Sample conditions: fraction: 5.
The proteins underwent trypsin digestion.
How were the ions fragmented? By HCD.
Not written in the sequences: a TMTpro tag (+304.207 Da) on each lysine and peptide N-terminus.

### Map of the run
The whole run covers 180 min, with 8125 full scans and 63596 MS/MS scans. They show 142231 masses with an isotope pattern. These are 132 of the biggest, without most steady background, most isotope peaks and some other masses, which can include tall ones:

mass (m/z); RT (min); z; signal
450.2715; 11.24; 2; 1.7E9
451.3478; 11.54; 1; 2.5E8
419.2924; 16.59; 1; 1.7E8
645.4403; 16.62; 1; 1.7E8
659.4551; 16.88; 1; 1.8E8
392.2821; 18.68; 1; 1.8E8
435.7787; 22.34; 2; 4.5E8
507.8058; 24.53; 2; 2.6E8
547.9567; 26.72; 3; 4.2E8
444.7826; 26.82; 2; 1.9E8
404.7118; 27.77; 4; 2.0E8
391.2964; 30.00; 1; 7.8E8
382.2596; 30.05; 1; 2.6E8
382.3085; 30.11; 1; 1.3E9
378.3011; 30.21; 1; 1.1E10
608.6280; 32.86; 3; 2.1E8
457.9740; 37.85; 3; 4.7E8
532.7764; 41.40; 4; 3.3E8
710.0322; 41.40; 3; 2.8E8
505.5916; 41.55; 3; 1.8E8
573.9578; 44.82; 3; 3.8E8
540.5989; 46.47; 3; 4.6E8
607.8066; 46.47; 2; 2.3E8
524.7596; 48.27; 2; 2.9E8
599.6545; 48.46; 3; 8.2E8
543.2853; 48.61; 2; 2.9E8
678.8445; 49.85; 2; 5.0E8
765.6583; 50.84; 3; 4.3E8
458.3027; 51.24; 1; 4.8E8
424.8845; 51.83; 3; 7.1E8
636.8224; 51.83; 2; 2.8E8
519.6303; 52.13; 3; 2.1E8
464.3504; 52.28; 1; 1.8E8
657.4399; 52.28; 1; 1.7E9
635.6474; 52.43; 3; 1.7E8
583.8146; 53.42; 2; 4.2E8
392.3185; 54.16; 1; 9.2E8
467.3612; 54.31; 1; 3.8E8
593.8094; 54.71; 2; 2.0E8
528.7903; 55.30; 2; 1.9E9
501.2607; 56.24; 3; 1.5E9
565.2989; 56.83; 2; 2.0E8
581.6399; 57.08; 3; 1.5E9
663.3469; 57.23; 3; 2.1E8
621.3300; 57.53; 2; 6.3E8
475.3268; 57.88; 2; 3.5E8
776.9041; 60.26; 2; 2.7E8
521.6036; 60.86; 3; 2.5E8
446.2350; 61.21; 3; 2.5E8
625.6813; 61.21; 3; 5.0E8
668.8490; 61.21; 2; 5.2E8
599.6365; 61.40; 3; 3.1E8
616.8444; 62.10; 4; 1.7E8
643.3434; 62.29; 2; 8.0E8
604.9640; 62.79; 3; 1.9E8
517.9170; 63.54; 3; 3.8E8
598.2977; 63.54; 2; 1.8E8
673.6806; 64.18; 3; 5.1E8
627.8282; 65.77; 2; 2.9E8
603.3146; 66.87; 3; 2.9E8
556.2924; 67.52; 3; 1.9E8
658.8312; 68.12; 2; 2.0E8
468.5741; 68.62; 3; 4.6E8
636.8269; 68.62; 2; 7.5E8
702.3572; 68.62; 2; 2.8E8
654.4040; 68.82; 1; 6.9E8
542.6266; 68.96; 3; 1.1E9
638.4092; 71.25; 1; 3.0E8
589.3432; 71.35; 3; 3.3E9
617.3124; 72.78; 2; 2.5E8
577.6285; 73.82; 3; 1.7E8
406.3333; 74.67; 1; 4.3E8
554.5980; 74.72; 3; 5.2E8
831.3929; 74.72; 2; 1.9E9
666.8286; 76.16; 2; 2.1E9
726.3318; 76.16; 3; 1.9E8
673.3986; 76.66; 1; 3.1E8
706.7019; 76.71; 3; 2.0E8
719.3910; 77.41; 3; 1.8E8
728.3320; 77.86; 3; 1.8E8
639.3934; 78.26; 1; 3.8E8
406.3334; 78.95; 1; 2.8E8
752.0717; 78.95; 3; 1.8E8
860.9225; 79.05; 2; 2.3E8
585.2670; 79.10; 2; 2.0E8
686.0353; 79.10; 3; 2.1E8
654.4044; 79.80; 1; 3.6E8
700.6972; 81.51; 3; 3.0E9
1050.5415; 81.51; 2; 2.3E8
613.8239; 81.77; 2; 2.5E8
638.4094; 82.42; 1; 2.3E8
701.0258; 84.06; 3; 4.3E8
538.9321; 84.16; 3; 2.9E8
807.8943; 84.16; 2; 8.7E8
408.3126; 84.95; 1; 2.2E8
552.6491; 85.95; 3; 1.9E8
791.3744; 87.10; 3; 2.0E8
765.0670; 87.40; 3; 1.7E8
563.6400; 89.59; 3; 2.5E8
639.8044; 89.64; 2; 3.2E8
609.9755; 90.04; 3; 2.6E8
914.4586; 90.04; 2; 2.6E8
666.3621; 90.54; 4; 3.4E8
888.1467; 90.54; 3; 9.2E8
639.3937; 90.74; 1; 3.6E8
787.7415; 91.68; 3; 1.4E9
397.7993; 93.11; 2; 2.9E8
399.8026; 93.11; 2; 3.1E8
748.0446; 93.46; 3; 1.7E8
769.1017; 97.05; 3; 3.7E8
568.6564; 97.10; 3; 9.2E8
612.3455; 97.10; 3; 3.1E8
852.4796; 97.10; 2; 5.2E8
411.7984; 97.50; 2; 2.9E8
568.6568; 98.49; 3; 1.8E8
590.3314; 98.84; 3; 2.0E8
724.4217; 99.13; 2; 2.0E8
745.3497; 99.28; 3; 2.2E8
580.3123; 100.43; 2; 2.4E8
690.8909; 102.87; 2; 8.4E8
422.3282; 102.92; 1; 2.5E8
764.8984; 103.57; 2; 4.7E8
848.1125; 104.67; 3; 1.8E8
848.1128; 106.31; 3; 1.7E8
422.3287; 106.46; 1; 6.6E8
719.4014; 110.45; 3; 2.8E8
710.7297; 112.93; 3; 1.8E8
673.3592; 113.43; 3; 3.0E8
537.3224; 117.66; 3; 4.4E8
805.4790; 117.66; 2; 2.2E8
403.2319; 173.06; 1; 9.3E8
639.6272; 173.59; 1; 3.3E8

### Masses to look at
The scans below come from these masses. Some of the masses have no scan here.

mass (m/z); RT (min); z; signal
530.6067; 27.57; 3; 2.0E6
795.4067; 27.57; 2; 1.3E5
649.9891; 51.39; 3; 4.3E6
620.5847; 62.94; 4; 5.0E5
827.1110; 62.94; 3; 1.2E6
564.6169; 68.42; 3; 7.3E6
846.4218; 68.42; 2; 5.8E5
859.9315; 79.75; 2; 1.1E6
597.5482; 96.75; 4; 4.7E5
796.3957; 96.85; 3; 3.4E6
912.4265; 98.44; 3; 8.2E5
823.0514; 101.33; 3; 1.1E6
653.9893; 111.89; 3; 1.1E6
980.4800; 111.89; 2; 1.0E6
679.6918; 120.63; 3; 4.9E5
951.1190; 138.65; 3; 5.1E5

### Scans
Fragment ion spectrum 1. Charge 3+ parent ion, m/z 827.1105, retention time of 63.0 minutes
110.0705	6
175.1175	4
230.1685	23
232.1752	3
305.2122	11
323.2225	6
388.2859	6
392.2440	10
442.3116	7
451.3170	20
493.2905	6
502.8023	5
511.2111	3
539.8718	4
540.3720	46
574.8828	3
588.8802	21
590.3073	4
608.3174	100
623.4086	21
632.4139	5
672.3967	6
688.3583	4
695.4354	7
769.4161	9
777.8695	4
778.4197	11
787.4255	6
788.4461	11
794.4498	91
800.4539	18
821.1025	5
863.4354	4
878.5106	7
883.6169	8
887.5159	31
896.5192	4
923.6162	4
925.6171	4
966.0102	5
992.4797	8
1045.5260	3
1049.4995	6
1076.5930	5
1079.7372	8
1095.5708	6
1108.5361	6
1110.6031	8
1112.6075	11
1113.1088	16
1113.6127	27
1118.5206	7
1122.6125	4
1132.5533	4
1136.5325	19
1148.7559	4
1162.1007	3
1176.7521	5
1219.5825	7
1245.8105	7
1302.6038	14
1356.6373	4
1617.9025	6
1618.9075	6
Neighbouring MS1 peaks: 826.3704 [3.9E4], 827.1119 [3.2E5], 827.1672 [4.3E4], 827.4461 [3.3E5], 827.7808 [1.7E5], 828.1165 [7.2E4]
Top candidate: STDPGTEGSPS[Phospho]PVKK
How sure: 0.99
What each peak is:
intact tag 305.2122
b1 392.2440
y2++ 442.3116
y1 451.3170
b2 493.2905
y4++ 540.3720
y5-H3PO4++ 574.8828
b3-H2O 590.3073
b3 608.3174
y6-H3PO4++ 623.4086
y6++ 672.3967
y8-H3PO4++ 695.4354
p-H3PO4+++ 794.4498
p-H2O+++ 821.1025
b6 863.4354
y2 883.6169
y12-H3PO4++ 887.5159
b14-H3PO4++ 966.0102
b7 992.4797
b8 1049.4995
y4 1079.7372
a9 1108.5361
b9-H2O 1118.5206
b9 1136.5325
y5-H3PO4 1148.7559
y6-H3PO4 1245.8105
b11-H3PO4 1302.6038

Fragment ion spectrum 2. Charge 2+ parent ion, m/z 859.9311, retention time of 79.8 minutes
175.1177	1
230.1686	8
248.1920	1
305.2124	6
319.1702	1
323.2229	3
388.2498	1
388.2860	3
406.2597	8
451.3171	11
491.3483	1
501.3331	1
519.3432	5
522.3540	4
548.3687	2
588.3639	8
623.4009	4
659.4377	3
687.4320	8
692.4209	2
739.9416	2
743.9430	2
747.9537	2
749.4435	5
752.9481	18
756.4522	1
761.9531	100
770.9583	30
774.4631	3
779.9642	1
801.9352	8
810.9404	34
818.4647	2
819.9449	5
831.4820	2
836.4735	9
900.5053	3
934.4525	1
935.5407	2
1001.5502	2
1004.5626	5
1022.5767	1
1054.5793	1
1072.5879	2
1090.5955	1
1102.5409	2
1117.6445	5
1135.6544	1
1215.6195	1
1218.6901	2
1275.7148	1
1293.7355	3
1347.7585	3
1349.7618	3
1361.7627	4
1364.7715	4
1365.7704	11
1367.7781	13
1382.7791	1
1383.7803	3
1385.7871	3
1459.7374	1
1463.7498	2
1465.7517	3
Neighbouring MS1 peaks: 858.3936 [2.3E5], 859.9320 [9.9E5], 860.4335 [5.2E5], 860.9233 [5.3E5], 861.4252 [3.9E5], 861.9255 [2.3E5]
Top candidate: TIS[Phospho]VSGS[Phospho]TAK
How sure: 0.98
What each peak is:
intact tag 305.2124
b1 406.2597
y1 451.3171
a2 491.3483
b2-H2O 501.3331
b2 519.3432
y2 522.3540
b3-H3PO4 588.3639
y3 623.4009
b4-H3PO4 687.4320
y4-H3PO4 692.4209
y5-H3PO4 749.4435
b5-H3PO4 774.4631
p-H3PO4++ 810.9404
b6-H3PO4 831.4820
y6-H3PO4 836.4735
y6 934.4525
y7-H3PO4 935.5407
y8-H3PO4 1102.5409
y9-H3PO4 1215.6195

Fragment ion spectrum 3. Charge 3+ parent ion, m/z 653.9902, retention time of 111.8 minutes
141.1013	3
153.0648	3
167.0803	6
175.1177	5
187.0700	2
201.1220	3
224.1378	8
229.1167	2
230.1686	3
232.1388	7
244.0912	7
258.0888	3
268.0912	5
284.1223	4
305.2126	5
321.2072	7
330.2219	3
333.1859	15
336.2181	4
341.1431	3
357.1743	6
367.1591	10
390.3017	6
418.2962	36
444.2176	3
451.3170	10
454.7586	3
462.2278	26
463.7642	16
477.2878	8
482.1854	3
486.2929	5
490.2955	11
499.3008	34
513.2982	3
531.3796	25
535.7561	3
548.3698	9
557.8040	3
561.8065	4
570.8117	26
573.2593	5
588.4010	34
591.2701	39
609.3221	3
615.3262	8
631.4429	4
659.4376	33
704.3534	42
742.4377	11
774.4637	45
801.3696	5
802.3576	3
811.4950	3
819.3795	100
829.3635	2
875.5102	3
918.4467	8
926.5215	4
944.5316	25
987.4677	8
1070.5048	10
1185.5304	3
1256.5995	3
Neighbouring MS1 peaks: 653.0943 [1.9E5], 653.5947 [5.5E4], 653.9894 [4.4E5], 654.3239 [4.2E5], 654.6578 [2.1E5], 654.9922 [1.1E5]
Top candidate: ILGADTS[Phospho]VDLEETGR
How sure: 0.98
What each peak is:
y1 175.1177
int AD 187.0700
int DL-CO 201.1220
int DL 229.1167
y2 232.1388
int GAD 244.0912
intact tag 305.2126
y3 333.1859
int LGAD 357.1743
a1 390.3017
b1 418.2962
y4-H2O 444.2176
y4 462.2278
b2 531.3796
y5-H2O 573.2593
b3 588.4010
y5 591.2701
a4 631.4429
b4 659.4376
y6 704.3534
b5 774.4637
y7-H2O 801.3696
y7-NH3 802.3576
y7 819.3795
b6 875.5102
y8 918.4467
b7-H3PO4 944.5316
y9-H3PO4 987.4677
b9 1256.5995

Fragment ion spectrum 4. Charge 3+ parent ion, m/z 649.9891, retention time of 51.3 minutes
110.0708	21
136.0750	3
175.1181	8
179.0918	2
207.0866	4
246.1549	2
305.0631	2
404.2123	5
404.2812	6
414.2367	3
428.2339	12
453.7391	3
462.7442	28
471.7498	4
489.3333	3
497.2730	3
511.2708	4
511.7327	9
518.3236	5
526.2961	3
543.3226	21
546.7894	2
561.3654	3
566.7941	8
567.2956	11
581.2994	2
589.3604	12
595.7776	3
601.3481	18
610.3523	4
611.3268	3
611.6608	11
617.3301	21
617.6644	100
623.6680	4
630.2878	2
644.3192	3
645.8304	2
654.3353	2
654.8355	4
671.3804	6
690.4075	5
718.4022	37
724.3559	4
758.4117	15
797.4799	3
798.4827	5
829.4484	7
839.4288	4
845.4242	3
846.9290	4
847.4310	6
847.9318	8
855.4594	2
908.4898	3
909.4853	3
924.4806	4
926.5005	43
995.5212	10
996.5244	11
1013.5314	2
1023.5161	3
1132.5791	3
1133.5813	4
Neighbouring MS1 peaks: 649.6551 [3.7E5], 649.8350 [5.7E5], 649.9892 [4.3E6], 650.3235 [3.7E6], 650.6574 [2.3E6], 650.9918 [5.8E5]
Top candidate: VGGAEHS[Phospho]PASQPSLAR
How sure: 0.99
What each peak is:
immonium H 110.0708
y1 175.1181
y2 246.1549
int HS[Phospho] 305.0631
b1 404.2812
b6++ 428.2339
b7-H3PO4++ 462.7442
b8-H3PO4++ 511.2708
b7++ 511.7327
b3 518.3236
y5-NH3 526.2961
y5 543.3226
b9-H3PO4++ 546.7894
a4 561.3654
y11-H3PO4++ 566.7941
y11-H3PO4++ 13C 567.2956
b4 589.3604
b9++ 595.7776
p-H3PO4+++ 617.3301
b10-H2O++ 630.2878
p-NH3+++ 644.3192
b11-H3PO4++ 654.3353
b11-H3PO4++ 13C 654.8355
y6 671.3804
a5 690.4075
b5 718.4022
y7 758.4117
y8 829.4484
b6 855.4594
y9-H2O 908.4898
y9-H2O 13C 909.4853
b7-H3PO4 924.4806
y9 926.5005
y10-H3PO4 995.5212
y10-H3PO4 13C 996.5244
y11-H3PO4 1132.5791
y11-H3PO4 13C 1133.5813

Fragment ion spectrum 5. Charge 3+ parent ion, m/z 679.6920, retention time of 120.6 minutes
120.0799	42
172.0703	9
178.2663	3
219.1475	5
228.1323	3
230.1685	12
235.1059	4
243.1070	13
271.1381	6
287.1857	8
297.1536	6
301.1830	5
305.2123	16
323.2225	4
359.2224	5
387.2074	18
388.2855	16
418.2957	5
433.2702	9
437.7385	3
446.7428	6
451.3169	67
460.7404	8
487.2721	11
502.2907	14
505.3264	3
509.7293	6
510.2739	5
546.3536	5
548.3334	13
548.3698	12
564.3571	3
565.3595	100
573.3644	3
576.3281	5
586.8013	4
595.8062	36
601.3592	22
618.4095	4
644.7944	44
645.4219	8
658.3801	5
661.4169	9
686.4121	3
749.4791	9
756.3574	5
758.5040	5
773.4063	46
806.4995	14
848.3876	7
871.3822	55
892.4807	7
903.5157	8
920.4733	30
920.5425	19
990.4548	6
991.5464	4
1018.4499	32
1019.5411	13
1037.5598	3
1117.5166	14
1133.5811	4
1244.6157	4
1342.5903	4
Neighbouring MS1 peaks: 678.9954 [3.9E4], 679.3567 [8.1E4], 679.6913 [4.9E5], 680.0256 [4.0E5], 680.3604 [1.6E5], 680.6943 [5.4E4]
Top candidate: QS[Phospho]VGDFVNGALNK
How sure: 0.99
What each peak is:
immonium F 120.0799
int NG 172.0703
int LN 228.1323
int NGA 243.1070
int VNG 271.1381
intact tag 305.2123
b1 433.2702
y1 451.3169
b2-H3PO4 502.2907
y2-NH3 548.3334
y2 565.3595
b3-H3PO4 601.3592
b4-H3PO4 658.3801
y3-NH3 661.4169
y4 749.4791
b4 756.3574
b5-H3PO4 773.4063
y5 806.4995
b5 871.3822
y6-NH3 903.5157
b6-H3PO4 920.4733
y6 920.5425
a6 990.4548
b6 1018.4499
b7-H3PO4 1019.5411
b7 1117.5166
b8-H3PO4 1133.5811
b10-NH3 1342.5903

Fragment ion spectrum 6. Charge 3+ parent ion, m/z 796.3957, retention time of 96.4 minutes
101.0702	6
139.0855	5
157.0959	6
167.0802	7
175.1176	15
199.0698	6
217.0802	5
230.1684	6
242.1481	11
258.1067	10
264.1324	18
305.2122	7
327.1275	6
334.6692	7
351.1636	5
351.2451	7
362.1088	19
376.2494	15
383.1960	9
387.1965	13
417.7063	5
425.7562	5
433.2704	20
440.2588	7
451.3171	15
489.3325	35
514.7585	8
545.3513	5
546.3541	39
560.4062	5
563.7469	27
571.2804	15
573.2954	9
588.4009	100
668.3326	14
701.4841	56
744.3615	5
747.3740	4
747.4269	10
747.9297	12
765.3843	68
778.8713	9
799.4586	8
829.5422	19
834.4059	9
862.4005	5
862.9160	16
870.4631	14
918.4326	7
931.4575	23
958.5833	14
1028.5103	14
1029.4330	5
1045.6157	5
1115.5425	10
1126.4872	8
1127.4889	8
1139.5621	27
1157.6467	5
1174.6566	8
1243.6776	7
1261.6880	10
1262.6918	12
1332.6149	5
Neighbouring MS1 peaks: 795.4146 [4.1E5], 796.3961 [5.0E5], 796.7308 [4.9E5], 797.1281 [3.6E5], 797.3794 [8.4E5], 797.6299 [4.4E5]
Top candidate: ALVIQESESPPS[Phospho]PPPSPDR
How sure: 0.99
What each peak is:
immonium Q 101.0702
y1 175.1176
int ES-H2O 199.0698
int ES 217.0802
int IQ 242.1481
int QE 258.1067
intact tag 305.2122
y6++ 334.6692
int PPS[Phospho] 362.1088
b1 376.2494
y7++ 383.1960
y3 387.1965
y8-H3PO4++ 417.7063
b2 489.3325
y10-H3PO4++ 514.7585
a3 560.4062
y10++ 563.7469
y5 571.2804
b3 588.4009
y6 668.3326
b4 701.4841
y7-H2O 747.3740
y7 765.3843
b5 829.5422
y8-H3PO4 834.4059
y9-H3PO4 931.4575
b6 958.5833
y10-H3PO4 1028.5103
y9 1029.4330
b7 1045.6157
y11-H3PO4 1115.5425
y10 1126.4872
y10 13C 1127.4889
b8 1174.6566
b9-H2O 1243.6776
b9 1261.6880
b9 13C 1262.6918

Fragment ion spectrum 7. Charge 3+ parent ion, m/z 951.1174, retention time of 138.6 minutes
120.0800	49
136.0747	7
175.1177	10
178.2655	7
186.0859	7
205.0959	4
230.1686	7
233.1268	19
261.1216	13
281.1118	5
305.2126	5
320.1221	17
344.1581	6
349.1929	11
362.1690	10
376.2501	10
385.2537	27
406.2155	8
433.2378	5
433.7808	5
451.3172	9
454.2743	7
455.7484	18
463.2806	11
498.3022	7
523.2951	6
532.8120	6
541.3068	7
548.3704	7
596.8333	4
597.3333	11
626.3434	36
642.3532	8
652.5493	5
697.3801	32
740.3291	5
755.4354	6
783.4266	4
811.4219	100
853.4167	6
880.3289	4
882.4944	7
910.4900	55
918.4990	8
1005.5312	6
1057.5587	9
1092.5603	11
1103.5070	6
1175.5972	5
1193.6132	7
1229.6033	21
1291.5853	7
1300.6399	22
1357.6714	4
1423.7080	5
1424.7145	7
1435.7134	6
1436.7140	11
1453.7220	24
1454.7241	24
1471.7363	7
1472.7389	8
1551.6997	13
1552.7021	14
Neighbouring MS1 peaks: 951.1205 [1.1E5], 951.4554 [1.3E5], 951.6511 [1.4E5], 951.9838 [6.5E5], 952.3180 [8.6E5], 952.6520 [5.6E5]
Top candidate: ASYANVFGDAPYTSSYLTSS[Phospho]PIR
How sure: 0.95
What each peak is:
immonium F 120.0800
immonium Y 136.0747
y1 175.1177
int AN 186.0859
int FG 205.0959
int PY-CO 233.1268
int PY 261.1216
intact tag 305.2126
int FGD 320.1221
int PYT-H2O 344.1581
int PYT 362.1690
b1 376.2501
y3 385.2537
y4-H3PO4 454.2743
b2 463.2806
y5-H3PO4 541.3068
b3 626.3434
y6-H3PO4 642.3532
b4 697.3801
y6 740.3291
y7-H3PO4 755.4354
a5 783.4266
b5 811.4219
y7 853.4167
a6 882.4944
b6 910.4900
y8-H3PO4 918.4990
y9-H3PO4 1005.5312
b7 1057.5587
y10-H3PO4 1092.5603
y9 1103.5070
y11-H3PO4 1193.6132
b9 1229.6033
y11 1291.5853
b10 1300.6399
y13-H3PO4 1453.7220
y13-H3PO4 13C 1454.7241
y13 1551.6997
y13 13C 1552.7021

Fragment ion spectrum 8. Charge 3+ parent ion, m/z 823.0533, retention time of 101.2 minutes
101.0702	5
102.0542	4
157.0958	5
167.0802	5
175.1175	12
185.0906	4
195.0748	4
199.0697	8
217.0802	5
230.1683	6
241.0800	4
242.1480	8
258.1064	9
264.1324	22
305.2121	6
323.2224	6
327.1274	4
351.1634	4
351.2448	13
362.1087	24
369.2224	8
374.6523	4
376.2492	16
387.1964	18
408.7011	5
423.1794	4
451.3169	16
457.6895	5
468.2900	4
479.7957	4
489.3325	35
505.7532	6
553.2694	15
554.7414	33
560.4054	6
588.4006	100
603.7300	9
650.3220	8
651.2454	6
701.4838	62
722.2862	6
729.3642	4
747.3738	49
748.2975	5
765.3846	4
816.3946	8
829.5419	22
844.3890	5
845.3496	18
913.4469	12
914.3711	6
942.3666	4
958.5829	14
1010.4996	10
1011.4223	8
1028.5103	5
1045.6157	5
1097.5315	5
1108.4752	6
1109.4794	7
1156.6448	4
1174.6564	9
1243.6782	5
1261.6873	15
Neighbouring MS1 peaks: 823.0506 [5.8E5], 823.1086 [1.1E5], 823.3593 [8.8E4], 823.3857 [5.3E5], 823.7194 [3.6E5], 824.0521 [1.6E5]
Compared with scan 6, this peptide measures about 79.97 Da heavier. Shared peaks include scan 6's b4, b5, b6, b7, b8, b9, y1 and y3. Moved by the same mass, divided by the ion's charge: scan 6's y5 to 651.2454, y6 to 748.2975, y6++ to 374.6523, y7 to 845.3496, y7++ to 423.1794.
Top candidate: ALVIQESESPPS[Phospho]PPPS[Phospho]PDR
How sure: 0.99
What each peak is:
immonium Q 101.0702
immonium E 102.0542
int SP-CO 157.0958
int SP-H2O 167.0802
y1 175.1175
int SP 185.0906
int ES-H2O 199.0697
int ES 217.0802
int IQ 242.1480
int QE 258.1064
intact tag 305.2121
int PPS[Phospho] 362.1087
y6++ 374.6523
b1 376.2492
y3 387.1964
y7++ 423.1794
y8-H3PO4++ 457.6895
b2 489.3325
y5-H3PO4 553.2694
y10-H3PO4++ 554.7414
a3 560.4054
b3 588.4006
y10++ 603.7300
y6-H3PO4 650.3220
y5 651.2454
b4 701.4838
y7-H3PO4 747.3738
y6 748.2975
b5 829.5419
y7 845.3496
y8-H3PO4 914.3711
b6 958.5829
y9-H3PO4 1011.4223
b7 1045.6157
y10-H3PO4 1108.4752
y10-H3PO4 13C 1109.4794
b8-H2O 1156.6448
b8 1174.6564
b9-H2O 1243.6782
b9 1261.6873

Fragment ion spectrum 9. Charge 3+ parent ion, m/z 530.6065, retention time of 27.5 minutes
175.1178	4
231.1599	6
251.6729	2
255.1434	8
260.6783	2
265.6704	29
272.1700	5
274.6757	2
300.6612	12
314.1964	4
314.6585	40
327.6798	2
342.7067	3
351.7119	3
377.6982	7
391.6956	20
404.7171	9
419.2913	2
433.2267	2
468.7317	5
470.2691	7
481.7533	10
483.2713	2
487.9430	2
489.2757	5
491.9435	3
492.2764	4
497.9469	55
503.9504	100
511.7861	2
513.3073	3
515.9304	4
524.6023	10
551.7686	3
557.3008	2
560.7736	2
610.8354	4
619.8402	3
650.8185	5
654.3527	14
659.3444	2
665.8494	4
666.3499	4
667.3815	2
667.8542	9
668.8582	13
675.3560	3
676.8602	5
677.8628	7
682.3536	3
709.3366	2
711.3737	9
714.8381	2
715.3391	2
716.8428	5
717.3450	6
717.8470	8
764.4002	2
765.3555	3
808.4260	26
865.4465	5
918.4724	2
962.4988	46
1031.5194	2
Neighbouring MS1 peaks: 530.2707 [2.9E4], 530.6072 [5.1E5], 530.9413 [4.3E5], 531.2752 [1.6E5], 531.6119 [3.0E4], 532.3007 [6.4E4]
Top candidate: RS[Phospho]PGPGPSPTPR
How sure: 0.99
What each peak is:
y1 175.1178
b1++ 231.1599
y2-NH3 255.1434
b2-H3PO4++ 265.6704
y2 272.1700
b3-H3PO4++ 314.1964
b2++ 314.6585
y6++ 327.6798
b4-H3PO4++ 342.7067
b4++ 391.6956
y8++ 404.7171
y9++ 433.2267
b6++ 468.7317
y4 470.2691
y10++ 481.7533
p-H3PO4+++ 497.9469
b8-H3PO4++ 511.7861
p-H2O+++ 524.6023
b8-H2O++ 551.7686
y5 557.3008
b8++ 560.7736
b10-H3PO4++ 610.8354
b10-H2O++ 650.8185
y6 654.3527
y7 711.3737
b4-NH3 765.3555
y8 808.4260
y9 865.4465
y10 962.4988
y11-H3PO4 1031.5194

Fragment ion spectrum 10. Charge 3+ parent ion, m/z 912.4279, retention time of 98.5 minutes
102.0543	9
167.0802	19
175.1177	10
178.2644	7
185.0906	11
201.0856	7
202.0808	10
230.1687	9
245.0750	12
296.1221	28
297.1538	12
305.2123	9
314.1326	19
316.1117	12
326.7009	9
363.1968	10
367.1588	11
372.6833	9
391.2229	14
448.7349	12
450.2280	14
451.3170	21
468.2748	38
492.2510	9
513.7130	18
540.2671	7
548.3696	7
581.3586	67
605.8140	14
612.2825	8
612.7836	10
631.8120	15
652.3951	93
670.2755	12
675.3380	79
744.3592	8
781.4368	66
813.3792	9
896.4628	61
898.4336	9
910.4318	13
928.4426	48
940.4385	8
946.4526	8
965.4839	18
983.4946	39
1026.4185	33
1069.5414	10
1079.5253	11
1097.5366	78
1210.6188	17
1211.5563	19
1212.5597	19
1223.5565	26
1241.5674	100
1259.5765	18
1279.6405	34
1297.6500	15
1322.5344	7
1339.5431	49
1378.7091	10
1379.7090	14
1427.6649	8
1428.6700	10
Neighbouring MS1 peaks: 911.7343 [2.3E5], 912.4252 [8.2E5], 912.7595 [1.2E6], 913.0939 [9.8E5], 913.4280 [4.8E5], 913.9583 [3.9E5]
Top candidate: YLAEDSNISVPSEPSS[Phospho]PQSSTR
How sure: 0.98
What each peak is:
immonium E 102.0543
int PS-H2O 167.0802
y1 175.1177
int PS 185.0906
int AE 201.0856
int SN 202.0808
int ED 245.0750
int PSE-H2O 296.1221
intact tag 305.2123
int PSE 314.1326
int AED 316.1117
y3 363.1968
y7-H3PO4++ 372.6833
y4 450.2280
b1 468.2748
y9++ 513.7130
b2 581.3586
b3 652.3951
y12++ 670.2755
y6 675.3380
y7-H3PO4 744.3592
b4 781.4368
b5 896.4628
y9-H3PO4 928.4426
b6-H2O 965.4839
b6 983.4946
y9 1026.4185
a7 1069.5414
b7-H2O 1079.5253
b7 1097.5366
b8 1210.6188
y12-H3PO4 1241.5674
b9-H2O 1279.6405
b9 1297.6500
y12 1339.5431
b10-H2O 1378.7091
b10-H2O 13C 1379.7090
y14-H3PO4 1427.6649
y14-H3PO4 13C 1428.6700

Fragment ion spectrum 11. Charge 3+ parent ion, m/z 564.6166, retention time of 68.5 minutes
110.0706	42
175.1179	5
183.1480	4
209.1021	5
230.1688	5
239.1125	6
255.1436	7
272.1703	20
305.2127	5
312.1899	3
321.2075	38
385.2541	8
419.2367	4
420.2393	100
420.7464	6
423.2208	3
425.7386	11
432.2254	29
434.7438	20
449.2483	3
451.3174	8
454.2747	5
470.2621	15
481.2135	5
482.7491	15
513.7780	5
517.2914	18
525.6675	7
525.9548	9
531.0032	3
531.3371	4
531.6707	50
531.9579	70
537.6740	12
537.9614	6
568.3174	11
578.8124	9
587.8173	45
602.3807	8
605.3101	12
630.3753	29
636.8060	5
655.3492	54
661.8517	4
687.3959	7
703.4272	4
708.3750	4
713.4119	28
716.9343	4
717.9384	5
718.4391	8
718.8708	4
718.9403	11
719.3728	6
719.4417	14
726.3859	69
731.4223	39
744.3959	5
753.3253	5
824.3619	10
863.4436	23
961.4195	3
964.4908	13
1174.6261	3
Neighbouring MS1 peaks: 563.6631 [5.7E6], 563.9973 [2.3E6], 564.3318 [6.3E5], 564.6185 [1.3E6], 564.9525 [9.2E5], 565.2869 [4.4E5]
Top candidate: DPLTHASNS[Phospho]LPR
How sure: 0.99
What each peak is:
immonium H 110.0706
y1 175.1179
int HA 209.1021
int TH 239.1125
y2-NH3 255.1436
y2 272.1703
intact tag 305.2127
int PLT 312.1899
y3 385.2541
b1 420.2393
b5-H2O++ 425.7386
y8-H3PO4++ 432.2254
b5++ 434.7438
int PLTH 449.2483
y4-H3PO4 454.2747
b6++ 470.2621
y8++ 481.2135
y9-H3PO4++ 482.7491
b7++ 513.7780
b2 517.2914
p-H3PO4+++ 531.9579
y5-H3PO4 568.3174
y11-H3PO4++ 587.8173
a3 602.3807
b9-H3PO4++ 605.3101
b3 630.3753
y11++ 636.8060
y6-H3PO4 655.3492
b10-H3PO4++ 661.8517
a4 703.4272
b4-H2O 713.4119
y7-H3PO4 726.3859
b4 731.4223
y6 753.3253
y7 824.3619
y8-H3PO4 863.4436
y8 961.4195
y9-H3PO4 964.4908
y11-H3PO4 1174.6261

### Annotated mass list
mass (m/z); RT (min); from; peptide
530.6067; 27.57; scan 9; RS[Phospho]PGPGPSPTPR
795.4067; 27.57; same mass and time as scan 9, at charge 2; RS[Phospho]PGPGPSPTPR
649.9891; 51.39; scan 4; VGGAEHS[Phospho]PASQPSLAR
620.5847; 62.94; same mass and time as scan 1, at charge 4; STDPGTEGSPS[Phospho]PVKK
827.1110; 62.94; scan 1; STDPGTEGSPS[Phospho]PVKK
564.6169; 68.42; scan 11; DPLTHASNS[Phospho]LPR
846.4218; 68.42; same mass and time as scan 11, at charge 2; DPLTHASNS[Phospho]LPR
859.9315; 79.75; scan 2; TIS[Phospho]VSGS[Phospho]TAK
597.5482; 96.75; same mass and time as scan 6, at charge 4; ALVIQESESPPS[Phospho]PPPSPDR
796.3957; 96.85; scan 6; ALVIQESESPPS[Phospho]PPPSPDR
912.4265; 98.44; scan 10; YLAEDSNISVPSEPSS[Phospho]PQSSTR
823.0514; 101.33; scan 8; ALVIQESESPPS[Phospho]PPPS[Phospho]PDR
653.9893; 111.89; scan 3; ILGADTS[Phospho]VDLEETGR
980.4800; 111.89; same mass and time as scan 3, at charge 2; ILGADTS[Phospho]VDLEETGR
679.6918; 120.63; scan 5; QS[Phospho]VGDFVNGALNK
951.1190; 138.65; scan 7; ASYANVFGDAPYTSSYLTSS[Phospho]PIR